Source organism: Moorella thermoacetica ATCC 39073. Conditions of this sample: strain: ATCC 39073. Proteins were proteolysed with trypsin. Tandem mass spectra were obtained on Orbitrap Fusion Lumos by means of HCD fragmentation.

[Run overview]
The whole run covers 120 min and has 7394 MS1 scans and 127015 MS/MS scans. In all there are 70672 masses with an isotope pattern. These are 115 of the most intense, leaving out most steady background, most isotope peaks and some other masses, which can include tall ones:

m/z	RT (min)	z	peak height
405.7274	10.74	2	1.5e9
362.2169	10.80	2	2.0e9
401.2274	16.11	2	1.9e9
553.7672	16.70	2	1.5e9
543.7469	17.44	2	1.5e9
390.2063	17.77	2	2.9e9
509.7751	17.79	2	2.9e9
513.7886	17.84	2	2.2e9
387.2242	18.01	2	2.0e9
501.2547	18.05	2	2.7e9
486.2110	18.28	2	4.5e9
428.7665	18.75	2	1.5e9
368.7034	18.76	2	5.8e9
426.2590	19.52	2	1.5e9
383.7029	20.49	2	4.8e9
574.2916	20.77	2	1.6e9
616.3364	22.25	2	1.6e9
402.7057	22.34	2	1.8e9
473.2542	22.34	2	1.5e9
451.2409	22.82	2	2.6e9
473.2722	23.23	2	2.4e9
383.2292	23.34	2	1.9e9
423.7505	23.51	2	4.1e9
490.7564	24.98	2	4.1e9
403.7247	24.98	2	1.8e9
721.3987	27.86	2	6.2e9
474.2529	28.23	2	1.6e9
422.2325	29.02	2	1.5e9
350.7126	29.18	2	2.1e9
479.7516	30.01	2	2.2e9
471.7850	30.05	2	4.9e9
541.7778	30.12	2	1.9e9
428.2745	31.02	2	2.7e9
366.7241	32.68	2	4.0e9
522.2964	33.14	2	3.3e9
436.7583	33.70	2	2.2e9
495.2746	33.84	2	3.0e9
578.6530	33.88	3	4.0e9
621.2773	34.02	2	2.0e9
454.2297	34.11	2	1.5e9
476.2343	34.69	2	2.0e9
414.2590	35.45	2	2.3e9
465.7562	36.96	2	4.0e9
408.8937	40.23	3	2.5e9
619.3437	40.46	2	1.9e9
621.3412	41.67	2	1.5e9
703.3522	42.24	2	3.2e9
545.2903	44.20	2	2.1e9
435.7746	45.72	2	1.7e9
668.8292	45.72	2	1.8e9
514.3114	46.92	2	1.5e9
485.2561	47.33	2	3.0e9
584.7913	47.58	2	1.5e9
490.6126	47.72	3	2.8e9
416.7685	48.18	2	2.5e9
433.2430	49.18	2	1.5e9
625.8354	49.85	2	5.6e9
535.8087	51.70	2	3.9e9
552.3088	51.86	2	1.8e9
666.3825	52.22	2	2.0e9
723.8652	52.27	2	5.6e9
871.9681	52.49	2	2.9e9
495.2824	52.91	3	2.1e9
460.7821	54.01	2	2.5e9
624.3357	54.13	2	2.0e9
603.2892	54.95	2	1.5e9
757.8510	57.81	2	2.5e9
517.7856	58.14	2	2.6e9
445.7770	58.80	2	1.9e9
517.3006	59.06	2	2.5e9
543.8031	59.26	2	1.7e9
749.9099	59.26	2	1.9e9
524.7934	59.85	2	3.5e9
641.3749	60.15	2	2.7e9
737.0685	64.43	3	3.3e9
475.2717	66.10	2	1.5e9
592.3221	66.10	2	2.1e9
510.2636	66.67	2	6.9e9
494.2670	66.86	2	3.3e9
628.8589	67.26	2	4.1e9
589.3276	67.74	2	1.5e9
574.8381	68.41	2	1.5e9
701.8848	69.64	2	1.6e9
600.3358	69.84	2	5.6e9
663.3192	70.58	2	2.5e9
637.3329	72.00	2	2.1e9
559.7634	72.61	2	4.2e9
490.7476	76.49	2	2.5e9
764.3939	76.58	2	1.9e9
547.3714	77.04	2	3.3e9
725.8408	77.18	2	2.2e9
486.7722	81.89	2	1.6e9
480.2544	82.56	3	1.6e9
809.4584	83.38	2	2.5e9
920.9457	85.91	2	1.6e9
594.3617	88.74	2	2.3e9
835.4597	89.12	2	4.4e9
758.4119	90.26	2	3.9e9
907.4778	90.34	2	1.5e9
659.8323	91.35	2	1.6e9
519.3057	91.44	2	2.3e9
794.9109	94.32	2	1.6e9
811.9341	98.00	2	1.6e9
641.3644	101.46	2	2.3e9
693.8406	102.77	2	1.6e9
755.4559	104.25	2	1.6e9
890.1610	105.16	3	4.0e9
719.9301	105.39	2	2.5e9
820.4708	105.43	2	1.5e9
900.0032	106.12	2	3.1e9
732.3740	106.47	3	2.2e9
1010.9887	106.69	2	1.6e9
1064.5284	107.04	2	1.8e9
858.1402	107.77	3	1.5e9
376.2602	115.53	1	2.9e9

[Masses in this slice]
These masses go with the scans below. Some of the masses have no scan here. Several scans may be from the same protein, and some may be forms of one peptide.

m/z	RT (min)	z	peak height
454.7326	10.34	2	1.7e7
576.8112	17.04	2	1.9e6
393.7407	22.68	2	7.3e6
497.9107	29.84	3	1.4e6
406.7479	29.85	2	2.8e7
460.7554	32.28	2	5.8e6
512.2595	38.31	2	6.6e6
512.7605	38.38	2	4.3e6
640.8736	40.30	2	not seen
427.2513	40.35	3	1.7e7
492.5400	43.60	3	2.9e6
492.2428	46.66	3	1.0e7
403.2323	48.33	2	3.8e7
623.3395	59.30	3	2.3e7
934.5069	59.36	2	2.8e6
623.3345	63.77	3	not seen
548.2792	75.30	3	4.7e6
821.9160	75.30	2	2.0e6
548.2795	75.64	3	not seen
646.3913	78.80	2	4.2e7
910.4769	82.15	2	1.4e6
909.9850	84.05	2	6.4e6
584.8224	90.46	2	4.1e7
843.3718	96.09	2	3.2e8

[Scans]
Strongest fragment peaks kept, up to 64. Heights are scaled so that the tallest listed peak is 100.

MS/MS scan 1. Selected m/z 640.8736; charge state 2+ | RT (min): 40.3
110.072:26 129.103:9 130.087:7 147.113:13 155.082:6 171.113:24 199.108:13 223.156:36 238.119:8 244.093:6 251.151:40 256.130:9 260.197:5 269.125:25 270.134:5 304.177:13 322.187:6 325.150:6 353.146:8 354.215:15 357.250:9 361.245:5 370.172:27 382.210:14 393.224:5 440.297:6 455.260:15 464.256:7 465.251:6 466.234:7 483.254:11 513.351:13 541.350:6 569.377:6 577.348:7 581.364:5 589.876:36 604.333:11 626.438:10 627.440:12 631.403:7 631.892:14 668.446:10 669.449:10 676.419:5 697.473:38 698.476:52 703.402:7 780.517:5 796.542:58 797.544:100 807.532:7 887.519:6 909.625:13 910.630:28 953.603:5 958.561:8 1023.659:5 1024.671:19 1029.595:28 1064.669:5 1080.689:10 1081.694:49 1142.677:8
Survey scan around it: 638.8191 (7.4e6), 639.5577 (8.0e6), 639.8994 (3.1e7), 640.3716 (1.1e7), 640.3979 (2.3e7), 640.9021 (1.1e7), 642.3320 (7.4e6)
Annotation: y1 +K = 147.113 | y2 +I = 260.197 | y3 +T = 361.245 | y6 +GAD = 604.333 | y7 +V = 703.402 | y9 +AL = 887.519 | y10 +A = 958.561 | y11 +A = 1029.595 | y12 +L = 1142.677 | b2 +HL = 251.151 | b3 +A = 322.187 | b4 +A = 393.224 | b5 +A = 464.256 | b6 +L = 577.348 | b7 +V = 676.419 | y1-18 = 129.103 | y1-17 = 130.087 | b3-18 = 304.177 | a2 = 223.156 | int(GAD) = 244.093 | Imm-H = 110.072
Suggested sequence: HLAAALVGADTIK at M+1
Posterior probability: 0.99
Lower-ranked matches: none found

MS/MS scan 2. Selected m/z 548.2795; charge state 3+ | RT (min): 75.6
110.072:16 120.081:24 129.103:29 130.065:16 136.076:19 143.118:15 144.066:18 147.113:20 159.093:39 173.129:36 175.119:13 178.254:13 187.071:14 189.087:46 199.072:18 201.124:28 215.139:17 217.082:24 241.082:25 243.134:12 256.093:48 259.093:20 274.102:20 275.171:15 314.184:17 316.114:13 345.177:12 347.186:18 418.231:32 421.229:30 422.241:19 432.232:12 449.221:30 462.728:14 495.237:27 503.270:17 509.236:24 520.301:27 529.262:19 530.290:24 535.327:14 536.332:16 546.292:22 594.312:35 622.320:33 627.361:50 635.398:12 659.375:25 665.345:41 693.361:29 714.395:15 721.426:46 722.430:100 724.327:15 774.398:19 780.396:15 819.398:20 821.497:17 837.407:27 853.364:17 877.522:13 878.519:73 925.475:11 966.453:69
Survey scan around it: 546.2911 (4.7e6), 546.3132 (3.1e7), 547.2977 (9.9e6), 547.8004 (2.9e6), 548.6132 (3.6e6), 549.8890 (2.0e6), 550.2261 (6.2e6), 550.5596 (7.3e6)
Annotation: y1 +K = 147.113 | y4 +AAE = 418.231 | y5 +Q = 546.292 | y6 +L = 659.375 | y7 +D = 774.398 | y1-18 = 129.103 | y5-17 = 529.262 | b4-18 = 495.237 | b5-18 = 594.312 | b6-18 = 665.345 | b8-18 = 966.453 | a2 = 201.124 | Imm-H = 110.072 | Imm-F = 120.081 | Imm-W = 159.093
Suggested sequence: EVFHVAWDLQAAEK
Posterior probability: 0.90
Lower-ranked matches: none found
Probably co-isolated: DTGVSVLFGAK/2 at m/z 547.30, with b2 = 217.082 | b3 = 274.102 | y3 = 275.171 | y4 = 422.241 | y5 = 535.327 | y7 = 721.426 | y9 = 877.522

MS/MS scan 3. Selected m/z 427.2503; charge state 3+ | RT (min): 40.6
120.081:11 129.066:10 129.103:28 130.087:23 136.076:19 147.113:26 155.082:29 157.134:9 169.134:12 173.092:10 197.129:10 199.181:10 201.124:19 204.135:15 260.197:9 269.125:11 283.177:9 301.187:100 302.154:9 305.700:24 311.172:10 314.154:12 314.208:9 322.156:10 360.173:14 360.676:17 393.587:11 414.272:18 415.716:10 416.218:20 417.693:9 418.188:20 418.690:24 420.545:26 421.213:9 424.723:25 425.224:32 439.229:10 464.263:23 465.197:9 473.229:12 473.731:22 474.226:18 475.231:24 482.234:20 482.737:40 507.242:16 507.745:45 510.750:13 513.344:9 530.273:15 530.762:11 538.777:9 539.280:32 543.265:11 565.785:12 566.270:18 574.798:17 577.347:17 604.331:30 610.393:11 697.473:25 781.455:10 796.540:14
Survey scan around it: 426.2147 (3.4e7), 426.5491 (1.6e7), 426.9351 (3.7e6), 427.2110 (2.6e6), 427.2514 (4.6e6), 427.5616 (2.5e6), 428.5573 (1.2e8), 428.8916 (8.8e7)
Annotation: y1 +K = 147.113 | y2 +I = 260.197 | y6 = 604.331 | b5 = 464.263 | b6 +L = 577.347 | y1-18 = 129.103 | y1-17 = 130.087
Suggested sequence: HLAAALVGADTIK
Posterior probability: 0.80
Lower-ranked matches: something else, probability 0.20

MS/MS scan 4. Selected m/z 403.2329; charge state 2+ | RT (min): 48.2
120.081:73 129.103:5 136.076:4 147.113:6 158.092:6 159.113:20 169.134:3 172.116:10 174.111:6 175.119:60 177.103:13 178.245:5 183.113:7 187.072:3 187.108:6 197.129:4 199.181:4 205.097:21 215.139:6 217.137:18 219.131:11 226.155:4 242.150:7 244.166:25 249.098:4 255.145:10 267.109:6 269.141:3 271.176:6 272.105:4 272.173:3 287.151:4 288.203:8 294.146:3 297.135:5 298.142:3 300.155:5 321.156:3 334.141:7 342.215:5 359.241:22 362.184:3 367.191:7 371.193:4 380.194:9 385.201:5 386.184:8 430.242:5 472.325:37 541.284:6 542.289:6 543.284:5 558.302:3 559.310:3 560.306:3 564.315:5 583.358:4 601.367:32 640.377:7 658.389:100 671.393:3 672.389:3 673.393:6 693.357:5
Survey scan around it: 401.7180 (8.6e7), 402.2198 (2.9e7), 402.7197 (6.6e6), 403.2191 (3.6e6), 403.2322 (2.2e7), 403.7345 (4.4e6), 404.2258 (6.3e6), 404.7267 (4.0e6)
Annotation: y1 +R = 175.119 | y2 +L = 288.203 | y3 +A = 359.241 | y4 +L = 472.325 | y5 +E = 601.367 | y6 +G = 658.389 | b2 +FG = 205.097 | b3 +E = 334.141 | y1-17 = 158.092 | y2-17 = 271.176 | y3-17 = 342.215 | y5-18 = 583.358 | y6-18 = 640.377 | a2 = 177.103 | int(GE) = 187.072 | int(GEL) = 300.155 | int(GELA) = 371.193 | Imm-F = 120.081
Suggested sequence: FGELALR
Posterior probability: 0.99
Lower-ranked matches: none found

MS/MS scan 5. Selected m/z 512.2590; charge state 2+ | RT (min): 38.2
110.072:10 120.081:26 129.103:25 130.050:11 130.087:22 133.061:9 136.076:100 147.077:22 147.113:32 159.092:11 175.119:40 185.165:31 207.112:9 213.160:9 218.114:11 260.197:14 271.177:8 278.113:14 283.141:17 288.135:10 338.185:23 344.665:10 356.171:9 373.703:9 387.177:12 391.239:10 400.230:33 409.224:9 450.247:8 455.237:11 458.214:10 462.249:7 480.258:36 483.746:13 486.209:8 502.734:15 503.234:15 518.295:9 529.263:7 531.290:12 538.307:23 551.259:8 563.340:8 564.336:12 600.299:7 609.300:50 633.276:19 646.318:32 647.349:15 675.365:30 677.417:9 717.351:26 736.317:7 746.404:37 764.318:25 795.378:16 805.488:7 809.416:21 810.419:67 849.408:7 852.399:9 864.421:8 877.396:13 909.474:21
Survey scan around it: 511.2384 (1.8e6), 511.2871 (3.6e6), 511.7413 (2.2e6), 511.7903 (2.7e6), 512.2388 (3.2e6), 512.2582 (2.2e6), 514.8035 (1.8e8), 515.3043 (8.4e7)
Annotation: y1 +K = 147.113 | y2 +L = 260.197 | y3 +M = 391.239 | y4 +F = 538.307 | y5 +H = 675.365 | y5^2 = 338.185 | y6 +A = 746.404 | y6^2 = 373.703 | y7 +Y = 909.474 | y7^2 = 455.237 | y8^2 +G = 483.746 | b3 +GGY = 278.113 | b5 +AH = 486.209 | b6 +F = 633.276 | b7 +M = 764.318 | b8 +L = 877.396 | y1-18 = 129.103 | y1-17 = 130.087 | a5 = 458.214 | a8 = 849.408 | int(AHF) = 356.171 | Imm-H = 110.072 | Imm-F = 120.081 | Imm-Y = 136.076
Suggested sequence: GGYAHFMLK
Posterior probability: 0.99
Lower-ranked matches: none found
Probably co-isolated: ASFADLQDR/2 at m/z 511.75, with y1 = 175.119 | y4 = 531.290 | y5 = 646.318 | y6 = 717.351 | y7 = 864.421

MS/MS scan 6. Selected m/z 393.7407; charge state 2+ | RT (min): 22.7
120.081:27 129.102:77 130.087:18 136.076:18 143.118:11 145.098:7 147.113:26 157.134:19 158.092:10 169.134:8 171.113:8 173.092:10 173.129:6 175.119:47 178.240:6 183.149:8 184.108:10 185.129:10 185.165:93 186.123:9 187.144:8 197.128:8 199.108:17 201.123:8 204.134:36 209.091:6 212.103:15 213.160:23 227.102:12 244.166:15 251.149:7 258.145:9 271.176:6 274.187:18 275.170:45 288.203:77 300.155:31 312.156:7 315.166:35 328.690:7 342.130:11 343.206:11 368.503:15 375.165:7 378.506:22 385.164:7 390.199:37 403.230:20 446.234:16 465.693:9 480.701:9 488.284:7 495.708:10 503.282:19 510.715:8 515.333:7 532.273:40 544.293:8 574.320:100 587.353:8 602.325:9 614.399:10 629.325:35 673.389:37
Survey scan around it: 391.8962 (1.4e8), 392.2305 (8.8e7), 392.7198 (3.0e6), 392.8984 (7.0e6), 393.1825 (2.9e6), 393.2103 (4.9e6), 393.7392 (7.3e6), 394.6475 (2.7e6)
Annotation: y1 +K = 147.113 | y2 +G = 204.134 | y3 +A = 275.170 | y4 +D = 390.199 | y5 +L = 503.282 | y6 +A = 574.320 | y7 +V = 673.389 | b2 +IV = 213.160 | y1-18 = 129.102 | y1-17 = 130.087 | y2-18 = 186.123 | y3-17 = 258.145 | a2 = 185.165 | int(ALD) = 300.155
Suggested sequence: IVALDAGK
Posterior probability: 0.99
Lower-ranked matches: none found

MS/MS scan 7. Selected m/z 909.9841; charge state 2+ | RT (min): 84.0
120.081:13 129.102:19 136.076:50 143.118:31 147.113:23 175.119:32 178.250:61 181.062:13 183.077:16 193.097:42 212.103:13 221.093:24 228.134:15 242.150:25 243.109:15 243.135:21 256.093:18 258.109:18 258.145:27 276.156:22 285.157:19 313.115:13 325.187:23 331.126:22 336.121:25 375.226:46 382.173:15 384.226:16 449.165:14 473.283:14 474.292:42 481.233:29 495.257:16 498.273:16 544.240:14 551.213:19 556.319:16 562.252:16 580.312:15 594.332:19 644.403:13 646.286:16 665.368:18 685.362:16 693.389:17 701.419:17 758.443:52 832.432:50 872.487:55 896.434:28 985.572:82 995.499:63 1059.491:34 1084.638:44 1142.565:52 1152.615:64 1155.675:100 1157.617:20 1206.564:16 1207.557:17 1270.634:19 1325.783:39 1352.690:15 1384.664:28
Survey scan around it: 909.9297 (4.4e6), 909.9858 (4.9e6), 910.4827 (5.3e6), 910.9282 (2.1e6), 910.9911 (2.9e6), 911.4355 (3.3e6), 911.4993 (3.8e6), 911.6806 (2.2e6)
Annotation: y1 +K = 147.113 | y2 +E = 276.156 | y3 +V = 375.226 | y4 +V = 474.292 | y6 +GL = 644.403 | y7 +G = 701.419 | y8 +G = 758.443 | y9 +N = 872.487 | y10 +L = 985.572 | y11 +V = 1084.638 | y12 +A = 1155.675 | y14 +GI = 1325.783 | b2 +GY = 221.093 | b3 +D = 336.121 | b6 +SAG = 551.213 | y1-18 = 129.102 | y2-18 = 258.145 | b7-18 = 646.286 | a2 = 193.097 | int(LN) = 228.134 | int(AGI) = 242.150 | int(LNG) = 285.157 | int(DSAG) = 331.126 | int(VLNG) = 384.226 | Imm-Y = 136.076
Suggested sequence: GYDSAGIAVLNGGGLVVEK
Posterior probability: 0.99
Lower-ranked matches: none found
Probably co-isolated: EAGLNQFYFEM(ox)ANIR/2 at m/z 909.93, with y1 = 175.119 | b3 = 258.109 | y4 = 473.283 | y7 = 896.434 | y8 = 1059.491 | y9 = 1206.564

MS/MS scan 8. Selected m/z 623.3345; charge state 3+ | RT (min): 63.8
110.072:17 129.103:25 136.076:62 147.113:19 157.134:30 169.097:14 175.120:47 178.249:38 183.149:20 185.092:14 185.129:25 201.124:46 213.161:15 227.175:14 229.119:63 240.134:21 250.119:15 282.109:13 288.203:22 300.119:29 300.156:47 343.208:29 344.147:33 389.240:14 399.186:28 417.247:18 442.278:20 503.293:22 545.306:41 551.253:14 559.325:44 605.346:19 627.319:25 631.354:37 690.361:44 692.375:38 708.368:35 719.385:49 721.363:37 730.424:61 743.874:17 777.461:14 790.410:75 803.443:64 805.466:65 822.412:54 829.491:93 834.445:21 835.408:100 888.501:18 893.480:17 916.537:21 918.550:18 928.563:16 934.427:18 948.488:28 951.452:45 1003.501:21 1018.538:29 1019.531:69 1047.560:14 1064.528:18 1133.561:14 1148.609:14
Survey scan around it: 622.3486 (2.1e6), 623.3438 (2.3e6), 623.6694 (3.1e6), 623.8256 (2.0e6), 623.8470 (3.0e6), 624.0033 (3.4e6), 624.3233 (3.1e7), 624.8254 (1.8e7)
Annotation: y1 +R = 175.120 | y2 +L = 288.203 | y3 +E = 417.247 | y4 +Q = 545.306 | y5 +Y = 708.368 | y6 +N = 822.412 | y7 +E = 951.452 | y8 +I = 1064.528 | b2 +IA = 185.129 | y5-18 = 690.361 | y7-17 = 934.427 | a2 = 157.134 | Imm-H = 110.072 | Imm-Y = 136.076
Suggested sequence: IAVVHNGIIENYQELR
Posterior probability: 0.90
Lower-ranked matches: none found
Probably co-isolated: VEAINGLNFDR/2 at m/z 624.32, with b2 = 229.119 | b3 = 300.156 | y6 = 721.363 | y7 = 835.408 | y8 = 948.488 | y9 = 1019.531

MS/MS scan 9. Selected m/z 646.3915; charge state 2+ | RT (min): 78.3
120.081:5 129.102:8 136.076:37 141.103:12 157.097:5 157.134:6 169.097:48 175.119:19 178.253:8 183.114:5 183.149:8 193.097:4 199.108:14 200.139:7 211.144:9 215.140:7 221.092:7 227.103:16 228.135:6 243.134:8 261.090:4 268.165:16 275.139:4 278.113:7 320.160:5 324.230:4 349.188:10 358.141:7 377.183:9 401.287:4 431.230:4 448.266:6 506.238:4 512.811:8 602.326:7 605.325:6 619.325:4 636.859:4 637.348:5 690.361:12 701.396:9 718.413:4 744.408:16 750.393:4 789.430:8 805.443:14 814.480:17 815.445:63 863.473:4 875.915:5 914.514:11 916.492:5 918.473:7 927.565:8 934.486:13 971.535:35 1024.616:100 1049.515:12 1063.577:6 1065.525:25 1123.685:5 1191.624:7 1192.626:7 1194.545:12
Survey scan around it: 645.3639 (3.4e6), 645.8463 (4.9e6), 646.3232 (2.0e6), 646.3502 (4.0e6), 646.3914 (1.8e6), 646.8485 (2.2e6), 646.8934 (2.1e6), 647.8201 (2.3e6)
Annotation: y1 +R = 175.119 | y5 = 602.326 | y6 +V = 701.396 | y7 +L = 814.480 | y8 +I = 927.565 | y9 +P = 1024.616 | y9^2 = 512.811 | y10 +V = 1123.685 | b2 +PA = 169.097 | b3 +V = 268.165 | a2 = 141.103 | int(PIL) = 324.230
Suggested sequence: PAVPILVQGLER
Posterior probability: 0.99
Lower-ranked matches: none found

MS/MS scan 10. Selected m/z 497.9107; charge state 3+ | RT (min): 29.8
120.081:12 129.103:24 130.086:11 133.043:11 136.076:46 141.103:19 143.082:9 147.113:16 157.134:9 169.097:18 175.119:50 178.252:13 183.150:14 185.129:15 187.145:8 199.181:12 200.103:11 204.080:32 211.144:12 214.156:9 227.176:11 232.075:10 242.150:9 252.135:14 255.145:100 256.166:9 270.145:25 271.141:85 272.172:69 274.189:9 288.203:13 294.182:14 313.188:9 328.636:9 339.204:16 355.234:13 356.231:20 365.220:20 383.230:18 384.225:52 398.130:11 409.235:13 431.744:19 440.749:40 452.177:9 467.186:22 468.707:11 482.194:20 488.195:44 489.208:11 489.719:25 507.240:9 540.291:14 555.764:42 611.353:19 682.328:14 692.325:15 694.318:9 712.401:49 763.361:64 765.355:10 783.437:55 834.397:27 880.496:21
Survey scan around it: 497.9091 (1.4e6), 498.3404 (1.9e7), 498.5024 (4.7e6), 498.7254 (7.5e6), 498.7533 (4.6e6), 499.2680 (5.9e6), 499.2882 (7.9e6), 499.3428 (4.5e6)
Annotation: no assignments
Suggested sequence: unknown

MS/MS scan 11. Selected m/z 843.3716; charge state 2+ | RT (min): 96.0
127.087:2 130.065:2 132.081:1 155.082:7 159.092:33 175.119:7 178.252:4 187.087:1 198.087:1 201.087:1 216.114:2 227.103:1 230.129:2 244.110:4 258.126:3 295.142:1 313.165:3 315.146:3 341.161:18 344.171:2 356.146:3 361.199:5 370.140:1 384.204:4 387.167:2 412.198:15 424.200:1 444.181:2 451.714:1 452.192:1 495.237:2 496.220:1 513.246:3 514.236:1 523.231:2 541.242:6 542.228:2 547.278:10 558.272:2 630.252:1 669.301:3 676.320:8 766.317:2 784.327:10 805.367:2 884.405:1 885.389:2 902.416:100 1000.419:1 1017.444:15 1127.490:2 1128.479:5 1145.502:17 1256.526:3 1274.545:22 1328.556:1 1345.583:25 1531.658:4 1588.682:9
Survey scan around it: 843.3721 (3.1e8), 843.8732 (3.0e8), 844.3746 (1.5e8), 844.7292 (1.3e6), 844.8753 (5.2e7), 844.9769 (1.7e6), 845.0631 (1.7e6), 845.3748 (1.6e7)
Annotation: no assignments
Suggested sequence: unidentified

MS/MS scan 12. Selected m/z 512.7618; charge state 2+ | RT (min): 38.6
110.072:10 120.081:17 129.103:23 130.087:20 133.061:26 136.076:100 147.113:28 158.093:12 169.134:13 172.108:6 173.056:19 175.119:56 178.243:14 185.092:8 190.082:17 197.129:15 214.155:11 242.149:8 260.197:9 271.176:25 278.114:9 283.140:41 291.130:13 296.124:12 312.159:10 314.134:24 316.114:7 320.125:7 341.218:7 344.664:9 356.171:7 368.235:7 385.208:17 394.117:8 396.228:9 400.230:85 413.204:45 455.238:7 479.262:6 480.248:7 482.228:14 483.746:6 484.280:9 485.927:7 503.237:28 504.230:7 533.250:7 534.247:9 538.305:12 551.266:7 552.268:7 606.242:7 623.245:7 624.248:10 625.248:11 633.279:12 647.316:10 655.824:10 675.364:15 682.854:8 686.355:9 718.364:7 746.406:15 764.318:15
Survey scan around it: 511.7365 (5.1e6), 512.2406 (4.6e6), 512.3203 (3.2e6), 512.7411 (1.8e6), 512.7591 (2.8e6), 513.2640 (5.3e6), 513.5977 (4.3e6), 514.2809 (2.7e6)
Annotation: y1 +K = 147.113 | y2 +L = 260.197 | y4 +FM = 538.305 | y5 +H = 675.364 | y6 +A = 746.406 | y7^2 +Y = 455.238 | y8^2 +G = 483.746 | b3 +GGY = 278.114 | b6 +AHF = 633.279 | b7 +M = 764.318 | y1-18 = 129.103 | y1-17 = 130.087 | int(AHF) = 356.171 | Imm-H = 110.072 | Imm-F = 120.081 | Imm-Y = 136.076
Suggested sequence: GGYAHFMLK at M+1
Posterior probability: 0.99
Lower-ranked matches: none found

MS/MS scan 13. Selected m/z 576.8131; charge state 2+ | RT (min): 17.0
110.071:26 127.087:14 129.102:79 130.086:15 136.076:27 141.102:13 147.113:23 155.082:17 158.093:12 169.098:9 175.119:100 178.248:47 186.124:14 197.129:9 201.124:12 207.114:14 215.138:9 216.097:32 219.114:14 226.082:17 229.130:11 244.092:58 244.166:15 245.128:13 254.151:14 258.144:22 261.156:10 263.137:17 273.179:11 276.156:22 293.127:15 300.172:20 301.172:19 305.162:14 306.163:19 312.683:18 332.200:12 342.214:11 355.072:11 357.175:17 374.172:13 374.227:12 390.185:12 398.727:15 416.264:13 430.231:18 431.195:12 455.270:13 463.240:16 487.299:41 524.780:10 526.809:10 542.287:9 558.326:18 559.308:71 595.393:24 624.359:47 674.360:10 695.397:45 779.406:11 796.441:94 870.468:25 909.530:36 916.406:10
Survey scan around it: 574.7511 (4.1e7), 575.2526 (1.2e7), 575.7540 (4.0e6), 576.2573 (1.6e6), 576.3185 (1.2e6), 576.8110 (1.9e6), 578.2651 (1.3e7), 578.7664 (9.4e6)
Annotation: y1 +R = 175.119 | y4 +VAA = 416.264 | y5 +A = 487.299 | y6 +H = 624.359 | y6^2 = 312.683 | y7 +A = 695.397 | y8 +T = 796.441 | y8^2 = 398.727 | y9 +I = 909.530 | y9^2 = 455.270 | b2 +NE = 244.092 | b3 +I = 357.175 | y1-17 = 158.093 | y2-17 = 229.130 | b2-18 = 226.082 | a2 = 216.097 | int(IT-18) = 197.129 | int(IT) = 215.138 | Imm-H = 110.071
Suggested sequence: NEITAHAVAAR
Posterior probability: 0.99
Lower-ranked matches: none found

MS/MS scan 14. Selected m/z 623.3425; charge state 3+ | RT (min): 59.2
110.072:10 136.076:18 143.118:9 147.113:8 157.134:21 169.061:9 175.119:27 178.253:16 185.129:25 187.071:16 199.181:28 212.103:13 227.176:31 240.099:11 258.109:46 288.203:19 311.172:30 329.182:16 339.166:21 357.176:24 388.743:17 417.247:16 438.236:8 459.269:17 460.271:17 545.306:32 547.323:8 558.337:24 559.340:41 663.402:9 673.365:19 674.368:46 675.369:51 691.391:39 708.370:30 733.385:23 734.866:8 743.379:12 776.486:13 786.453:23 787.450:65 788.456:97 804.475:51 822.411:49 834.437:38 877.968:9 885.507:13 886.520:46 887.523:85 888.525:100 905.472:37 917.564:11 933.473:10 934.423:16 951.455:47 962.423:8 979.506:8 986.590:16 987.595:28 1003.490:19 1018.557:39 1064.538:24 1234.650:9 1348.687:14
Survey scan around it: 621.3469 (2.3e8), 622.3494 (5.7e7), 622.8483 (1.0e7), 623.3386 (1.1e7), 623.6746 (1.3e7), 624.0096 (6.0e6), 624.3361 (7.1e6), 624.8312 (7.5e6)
Same precursor as scan 8, but 5 min earlier. Recurring here: that scan's y1, y2, y3, y4, y5, y6, y7 and y8.
Annotation: y1 +R = 175.119 | y2 +L = 288.203 | y3 +E = 417.247 | y4 +Q = 545.306 | y5 +Y = 708.370 | y6 +N = 822.411 | y7 +E = 951.455 | y8 +I = 1064.538 | y10 +GI = 1234.650 | y11 +N = 1348.687 | y12^2 +H = 743.379 | y15^2 +AVV = 877.968 | b2 +IA = 185.129 | b7 = 691.391 | b8 +I = 804.475 | b9 +I = 917.564 | y7-17 = 934.423 | y12-17^2 = 734.866 | b7-17 = 674.368 | b8-17 = 787.450 | a2 = 157.134 | int(IEN-18) = 339.166 | int(IEN) = 357.176 | Imm-H = 110.072 | Imm-Y = 136.076
Suggested sequence: IAVVHNGIIENYQELR
Posterior probability: 0.99
Lower-ranked matches: none found

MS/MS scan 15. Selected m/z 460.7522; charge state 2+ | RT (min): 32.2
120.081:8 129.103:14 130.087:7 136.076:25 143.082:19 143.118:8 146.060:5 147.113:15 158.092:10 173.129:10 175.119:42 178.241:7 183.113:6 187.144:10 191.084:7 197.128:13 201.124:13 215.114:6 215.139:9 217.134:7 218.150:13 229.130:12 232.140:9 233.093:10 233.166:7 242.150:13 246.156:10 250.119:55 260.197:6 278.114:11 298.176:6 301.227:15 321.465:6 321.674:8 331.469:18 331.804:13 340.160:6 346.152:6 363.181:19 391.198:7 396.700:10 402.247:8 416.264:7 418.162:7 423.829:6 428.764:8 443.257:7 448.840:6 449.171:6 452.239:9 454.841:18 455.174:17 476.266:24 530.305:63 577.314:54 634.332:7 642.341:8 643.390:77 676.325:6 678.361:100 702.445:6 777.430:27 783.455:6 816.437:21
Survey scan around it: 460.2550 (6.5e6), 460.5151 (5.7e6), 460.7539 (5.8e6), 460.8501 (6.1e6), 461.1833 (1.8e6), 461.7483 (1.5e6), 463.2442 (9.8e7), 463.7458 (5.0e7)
Annotation: y1 +R = 175.119 | y2 +A = 246.156 | y5 +ANV = 530.305 | y6 +L = 643.390 | b2 +NY = 278.114 | b3 +L = 391.198 | y1-17 = 158.092 | y2-17 = 229.130 | a2 = 250.119 | precursor-17^2 = 452.239 | Imm-Y = 136.076
Suggested sequence: NYLANVAR
Posterior probability: 0.95
Lower-ranked matches: none found

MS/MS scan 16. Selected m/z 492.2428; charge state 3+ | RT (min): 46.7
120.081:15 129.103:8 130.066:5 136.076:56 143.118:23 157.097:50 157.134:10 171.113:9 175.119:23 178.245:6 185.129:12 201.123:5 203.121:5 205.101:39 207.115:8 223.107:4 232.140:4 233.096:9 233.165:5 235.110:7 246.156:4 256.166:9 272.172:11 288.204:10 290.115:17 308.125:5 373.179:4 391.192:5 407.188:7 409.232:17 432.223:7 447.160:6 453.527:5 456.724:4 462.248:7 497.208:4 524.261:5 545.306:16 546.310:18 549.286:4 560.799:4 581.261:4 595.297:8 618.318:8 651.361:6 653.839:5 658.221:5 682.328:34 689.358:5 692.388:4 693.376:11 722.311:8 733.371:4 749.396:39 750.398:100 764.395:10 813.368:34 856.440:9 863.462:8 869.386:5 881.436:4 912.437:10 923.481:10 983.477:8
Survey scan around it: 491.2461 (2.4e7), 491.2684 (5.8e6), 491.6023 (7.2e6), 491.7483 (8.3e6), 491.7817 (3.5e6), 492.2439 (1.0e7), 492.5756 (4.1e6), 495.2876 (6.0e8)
Annotation: y1 +R = 175.119 | y2 +P = 272.172 | y3 +H = 409.232 | y4 +D = 524.261 | y5 +A = 595.297 | y6 +S = 682.328 | y7 +M = 813.368 | y7^2 = 407.188 | y8 +V = 912.437 | y8^2 = 456.724 | y9 +A = 983.477 | b3 +GSY = 308.125 | b3-18 = 290.115 | int(ALA) = 256.166 | Imm-Y = 136.076
Suggested sequence: GSYALAVMSADHPR
Posterior probability: 0.99
Lower-ranked matches: none found

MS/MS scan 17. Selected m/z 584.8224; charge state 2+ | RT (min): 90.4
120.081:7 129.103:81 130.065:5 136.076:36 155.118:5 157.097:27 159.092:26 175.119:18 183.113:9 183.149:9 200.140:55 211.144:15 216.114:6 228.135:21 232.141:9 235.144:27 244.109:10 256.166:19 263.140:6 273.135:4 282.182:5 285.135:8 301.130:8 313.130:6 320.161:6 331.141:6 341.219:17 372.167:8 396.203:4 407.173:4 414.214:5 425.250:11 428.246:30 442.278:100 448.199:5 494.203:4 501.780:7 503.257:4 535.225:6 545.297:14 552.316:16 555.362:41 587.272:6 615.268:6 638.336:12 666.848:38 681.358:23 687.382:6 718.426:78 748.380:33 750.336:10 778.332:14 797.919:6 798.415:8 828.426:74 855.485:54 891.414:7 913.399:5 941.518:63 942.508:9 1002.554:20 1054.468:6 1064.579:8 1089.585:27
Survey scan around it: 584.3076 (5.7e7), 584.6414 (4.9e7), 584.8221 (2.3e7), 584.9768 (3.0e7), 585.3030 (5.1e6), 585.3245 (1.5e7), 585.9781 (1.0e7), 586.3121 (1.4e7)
Annotation: y1 +R = 175.119 | y4 +TYL = 552.316 | y5 +E = 681.358 | y6 +F = 828.426 | y7 +L = 941.518 | b2 +NL = 228.135 | b3 +L = 341.219 | a2 = 200.140 | Imm-F = 120.081 | Imm-Y = 136.076
Suggested sequence: NLLFETYLR
Posterior probability: 0.99
Lower-ranked matches: none found
Probably co-isolated: GVVYGWSFHYIPIGR/3 at m/z 584.31, with b2 = 157.097 | y2 = 232.141 | b3 = 256.166 | y4 = 442.278 | y5 = 555.362 | y6 = 718.426 | y7 = 855.485 | y8 = 1002.554 | y9 = 1089.585

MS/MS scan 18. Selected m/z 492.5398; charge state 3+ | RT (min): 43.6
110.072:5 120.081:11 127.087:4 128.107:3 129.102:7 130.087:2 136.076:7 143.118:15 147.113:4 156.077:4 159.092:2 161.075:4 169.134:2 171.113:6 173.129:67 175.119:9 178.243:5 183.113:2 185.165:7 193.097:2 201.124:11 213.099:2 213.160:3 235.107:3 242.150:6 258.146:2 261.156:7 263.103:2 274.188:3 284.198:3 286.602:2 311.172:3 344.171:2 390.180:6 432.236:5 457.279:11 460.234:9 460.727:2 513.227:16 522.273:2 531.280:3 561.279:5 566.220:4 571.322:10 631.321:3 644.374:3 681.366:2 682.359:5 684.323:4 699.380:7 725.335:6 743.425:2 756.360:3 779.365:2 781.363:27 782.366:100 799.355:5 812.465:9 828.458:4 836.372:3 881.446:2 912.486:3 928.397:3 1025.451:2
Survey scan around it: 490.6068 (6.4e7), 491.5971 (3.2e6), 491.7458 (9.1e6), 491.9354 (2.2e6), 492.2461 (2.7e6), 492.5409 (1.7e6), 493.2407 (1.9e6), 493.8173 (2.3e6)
Annotation: no assignments
Suggested sequence: not identified

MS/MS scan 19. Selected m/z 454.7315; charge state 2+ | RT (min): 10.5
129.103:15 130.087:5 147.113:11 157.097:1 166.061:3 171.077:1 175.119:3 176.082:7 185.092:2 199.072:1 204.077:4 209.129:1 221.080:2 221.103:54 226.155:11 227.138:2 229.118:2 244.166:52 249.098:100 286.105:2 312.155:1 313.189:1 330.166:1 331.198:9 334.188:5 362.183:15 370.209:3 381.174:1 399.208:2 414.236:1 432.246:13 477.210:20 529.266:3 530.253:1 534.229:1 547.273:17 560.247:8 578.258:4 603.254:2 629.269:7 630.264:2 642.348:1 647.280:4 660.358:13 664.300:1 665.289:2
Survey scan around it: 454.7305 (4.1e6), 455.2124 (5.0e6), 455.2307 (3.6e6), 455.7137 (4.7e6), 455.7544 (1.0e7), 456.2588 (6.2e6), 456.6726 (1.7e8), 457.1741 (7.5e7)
Annotation: y1 +R = 175.119 | y4 +EQP = 529.266 | b3-18 = 362.183
Suggested sequence: EIHEQPR
Posterior probability: 0.80
Lower-ranked matches: EHIEQPR, probability 0.05; something else, probability 0.15

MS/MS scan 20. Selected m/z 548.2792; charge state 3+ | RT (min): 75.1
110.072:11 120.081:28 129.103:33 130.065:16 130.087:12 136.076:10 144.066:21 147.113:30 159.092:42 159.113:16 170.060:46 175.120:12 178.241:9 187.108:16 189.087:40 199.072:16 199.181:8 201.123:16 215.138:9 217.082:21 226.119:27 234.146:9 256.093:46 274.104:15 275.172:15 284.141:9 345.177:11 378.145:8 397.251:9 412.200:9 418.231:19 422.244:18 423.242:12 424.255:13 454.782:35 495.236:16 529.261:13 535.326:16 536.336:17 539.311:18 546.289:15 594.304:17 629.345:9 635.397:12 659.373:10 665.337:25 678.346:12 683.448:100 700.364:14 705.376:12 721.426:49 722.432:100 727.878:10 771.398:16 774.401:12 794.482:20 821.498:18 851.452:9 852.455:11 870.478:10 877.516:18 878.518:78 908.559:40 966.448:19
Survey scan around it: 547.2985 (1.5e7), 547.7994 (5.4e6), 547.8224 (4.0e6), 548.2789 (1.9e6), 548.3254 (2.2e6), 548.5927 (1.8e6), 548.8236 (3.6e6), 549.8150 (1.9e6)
The same precursor as scan 2. Shared peaks include that scan's y1, y4, y5, y6 and y7.
Annotation: y1 +K = 147.113 | y4 +AAE = 418.231 | y5 +Q = 546.289 | y6 +L = 659.373 | y7 +D = 774.401 | y1-18 = 129.103 | y1-17 = 130.087 | y5-17 = 529.261 | b4-18 = 495.236 | b5-18 = 594.304 | b6-18 = 665.337 | b8-18 = 966.448 | a2 = 201.123 | Imm-H = 110.072 | Imm-F = 120.081 | Imm-W = 159.092
Suggested sequence: EVFHVAWDLQAAEK
Posterior probability: 0.90
Lower-ranked matches: none found
Probably co-isolated: DTGVSVLFGAK/2 at m/z 547.30, with b2 = 217.082 | b3 = 274.104 | y3 = 275.172 | y4 = 422.244 | y5 = 535.326 | y7 = 721.426 | y9 = 877.516

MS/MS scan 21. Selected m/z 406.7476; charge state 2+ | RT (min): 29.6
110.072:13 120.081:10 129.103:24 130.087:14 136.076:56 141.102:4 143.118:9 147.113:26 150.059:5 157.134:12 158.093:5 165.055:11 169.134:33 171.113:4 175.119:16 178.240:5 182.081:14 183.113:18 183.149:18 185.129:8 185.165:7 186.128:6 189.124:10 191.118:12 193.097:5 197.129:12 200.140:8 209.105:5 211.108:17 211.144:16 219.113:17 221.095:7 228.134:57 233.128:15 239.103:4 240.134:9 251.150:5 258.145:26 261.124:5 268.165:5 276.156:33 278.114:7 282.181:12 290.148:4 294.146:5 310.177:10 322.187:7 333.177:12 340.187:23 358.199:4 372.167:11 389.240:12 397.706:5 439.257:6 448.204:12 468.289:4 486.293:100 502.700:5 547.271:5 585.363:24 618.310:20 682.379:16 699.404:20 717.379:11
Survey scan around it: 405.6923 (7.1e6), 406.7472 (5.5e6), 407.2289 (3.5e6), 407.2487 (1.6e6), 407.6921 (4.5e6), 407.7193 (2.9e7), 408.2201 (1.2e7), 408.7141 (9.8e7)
Annotation: y1 +K = 147.113 | y2 +E = 276.156 | y3 +I = 389.240 | y4 +P = 486.293 | y5 +V = 585.363 | y6 +N = 699.404 | b2 +LN = 228.134 | y1-18 = 129.103 | y1-17 = 130.087 | y2-18 = 258.145 | y6-17 = 682.379 | b2-17 = 211.108 | b3-17 = 310.177 | a2 = 200.140 | int(PIE) = 340.187 | int(VPIE) = 439.257
Suggested sequence: LNVPIEK
Posterior probability: 0.99
Lower-ranked matches: none found

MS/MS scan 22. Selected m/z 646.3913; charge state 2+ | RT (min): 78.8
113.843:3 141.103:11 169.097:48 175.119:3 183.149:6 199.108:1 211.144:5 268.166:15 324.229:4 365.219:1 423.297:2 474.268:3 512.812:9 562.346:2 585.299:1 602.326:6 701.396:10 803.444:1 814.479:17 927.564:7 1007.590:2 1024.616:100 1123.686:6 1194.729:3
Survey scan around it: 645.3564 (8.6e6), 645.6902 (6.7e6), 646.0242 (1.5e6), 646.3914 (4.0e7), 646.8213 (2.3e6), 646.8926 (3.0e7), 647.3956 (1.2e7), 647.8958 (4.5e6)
Same precursor as scan 9. The peaks in common include scan 9's y1, y5, y6, y7, y8, y9, y9^2 and y10.
Annotation: y1 +R = 175.119 | y4 +GLE = 474.268 | y5 +Q = 602.326 | y6 +V = 701.396 | y7 +L = 814.479 | y8 +I = 927.564 | y9 +P = 1024.616 | y9^2 = 512.812 | y10 +V = 1123.686 | y10^2 = 562.346 | y11 +A = 1194.729 | b2 +PA = 169.097 | b3 +V = 268.166 | b4 +P = 365.219 | y5-17 = 585.299 | y9-17 = 1007.590 | a2 = 141.103 | int(PI-28) = 183.149 | int(PI) = 211.144 | int(PIL) = 324.229 | int(VPIL) = 423.297
Suggested sequence: PAVPILVQGLER
Posterior probability: 0.99
Lower-ranked matches: none found

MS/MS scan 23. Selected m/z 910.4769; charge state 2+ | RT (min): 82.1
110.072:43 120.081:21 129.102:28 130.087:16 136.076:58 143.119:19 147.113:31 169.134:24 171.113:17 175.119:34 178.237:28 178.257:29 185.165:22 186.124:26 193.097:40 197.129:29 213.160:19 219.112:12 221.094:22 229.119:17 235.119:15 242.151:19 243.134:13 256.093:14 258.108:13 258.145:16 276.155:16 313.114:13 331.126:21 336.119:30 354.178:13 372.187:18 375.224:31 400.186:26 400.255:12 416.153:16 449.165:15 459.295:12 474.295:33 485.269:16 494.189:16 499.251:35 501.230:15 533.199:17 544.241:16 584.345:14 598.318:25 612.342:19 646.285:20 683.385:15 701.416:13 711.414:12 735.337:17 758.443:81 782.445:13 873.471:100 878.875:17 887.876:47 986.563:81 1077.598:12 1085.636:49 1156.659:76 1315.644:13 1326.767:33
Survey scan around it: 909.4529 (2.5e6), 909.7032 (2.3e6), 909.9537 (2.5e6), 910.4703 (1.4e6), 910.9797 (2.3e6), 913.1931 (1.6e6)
Relative to scan 7, the neutral mass is about 0.99 Da heavier. Recurring here: that scan's b2, b3, y1, y2, y3, y4, y7 and y8. Moved by the same mass: scan 7's y9 to 873.471, y10 to 986.563, y11 to 1085.636, y12 to 1156.659, y14 to 1326.767.
Annotation: y1 +K = 147.113 | y2 +E = 276.155 | y3 +V = 375.224 | y4 +V = 474.295 | y7 +GGL = 701.416 | y8 +G = 758.443 | y9 +N(deam) = 873.471 | y10 +L = 986.563 | y11 +V = 1085.636 | y12 +A = 1156.659 | y14 +GI = 1326.767 | b2 +GY = 221.094 | b3 +D = 336.119 | b5 +SA = 494.189 | b8 +GIA = 735.337 | y1-18 = 129.102 | y1-17 = 130.087 | y2-18 = 258.145 | y10-17^2 = 485.269 | b6-18 = 533.199 | b7-18 = 646.285 | a2 = 193.097 | int(GI-28) = 143.119 | int(GI) = 171.113 | int(VL-28) = 185.165 | int(VL) = 213.160 | int(LN(deam)) = 229.119 | int(AGI) = 242.151 | int(DSAG) = 331.126 | Imm-Y = 136.076
Suggested sequence: GYDSAGIAVLN(deam)GGGLVVEK
Posterior probability: 0.99
Lower-ranked matches: none found

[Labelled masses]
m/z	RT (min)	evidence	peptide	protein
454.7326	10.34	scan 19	EIHEQPR (uncertain)	glmS, if the peptide is right
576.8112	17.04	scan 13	NEITAHAVAAR	CoA enzyme activase (Q2RHP5)
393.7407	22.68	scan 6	IVALDAGK	CoA enzyme activase (Q2RHP5)
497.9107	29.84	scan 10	unknown	-
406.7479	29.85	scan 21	LNVPIEK	CoA enzyme activase (Q2RHP5)
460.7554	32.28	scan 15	NYLANVAR	CoA enzyme activase (Q2RHP5)
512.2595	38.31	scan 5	GGYAHFMLK	glmS
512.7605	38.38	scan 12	GGYAHFMLK at M+1	glmS
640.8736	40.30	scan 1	HLAAALVGADTIK at M+1	CoA enzyme activase (Q2RHP5)
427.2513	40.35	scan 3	HLAAALVGADTIK (uncertain)	CoA enzyme activase (Q2RHP5), if the peptide is right
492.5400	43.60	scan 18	unknown	-
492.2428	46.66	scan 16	GSYALAVMSADHPR	glmS
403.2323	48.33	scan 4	FGELALR	CoA enzyme activase (Q2RHP5)
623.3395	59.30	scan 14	IAVVHNGIIENYQELR	glmS
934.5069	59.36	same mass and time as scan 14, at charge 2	IAVVHNGIIENYQELR	glmS
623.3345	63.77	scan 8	IAVVHNGIIENYQELR	glmS
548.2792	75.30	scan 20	EVFHVAWDLQAAEK	glmS
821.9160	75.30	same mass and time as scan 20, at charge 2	EVFHVAWDLQAAEK	glmS
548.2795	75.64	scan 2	EVFHVAWDLQAAEK	glmS
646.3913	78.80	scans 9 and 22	PAVPILVQGLER	glmS
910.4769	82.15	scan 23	GYDSAGIAVLN(deam)GGGLVVEK	glmS
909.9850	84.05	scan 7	GYDSAGIAVLNGGGLVVEK	glmS
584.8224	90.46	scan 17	NLLFETYLR	CoA enzyme activase (Q2RHP5)
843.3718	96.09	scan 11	unknown	-

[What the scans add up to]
- Scans 1, 4, 6, 13, 15, 17 and 21: 7 peptides of CoA enzyme activase (Moth_1743, Q2RHP5). These scans cover residues 16-32, 68-91, 142-155 and 198-205 of its 339 residues. Scan 3 may belong here too.
- Scans 2, 5, 7, 8, 9, 12, 14, 16, 20, 22 and 23: 6 peptides of Glutamine--fructose-6-phosphate aminotransferase [isomerizing] (glmS, Q2RGA7). These scans cover residues 12-23, 28-46, 95-110, 154-167 and 232-254 of its 606 residues. Scan 19 may belong here too.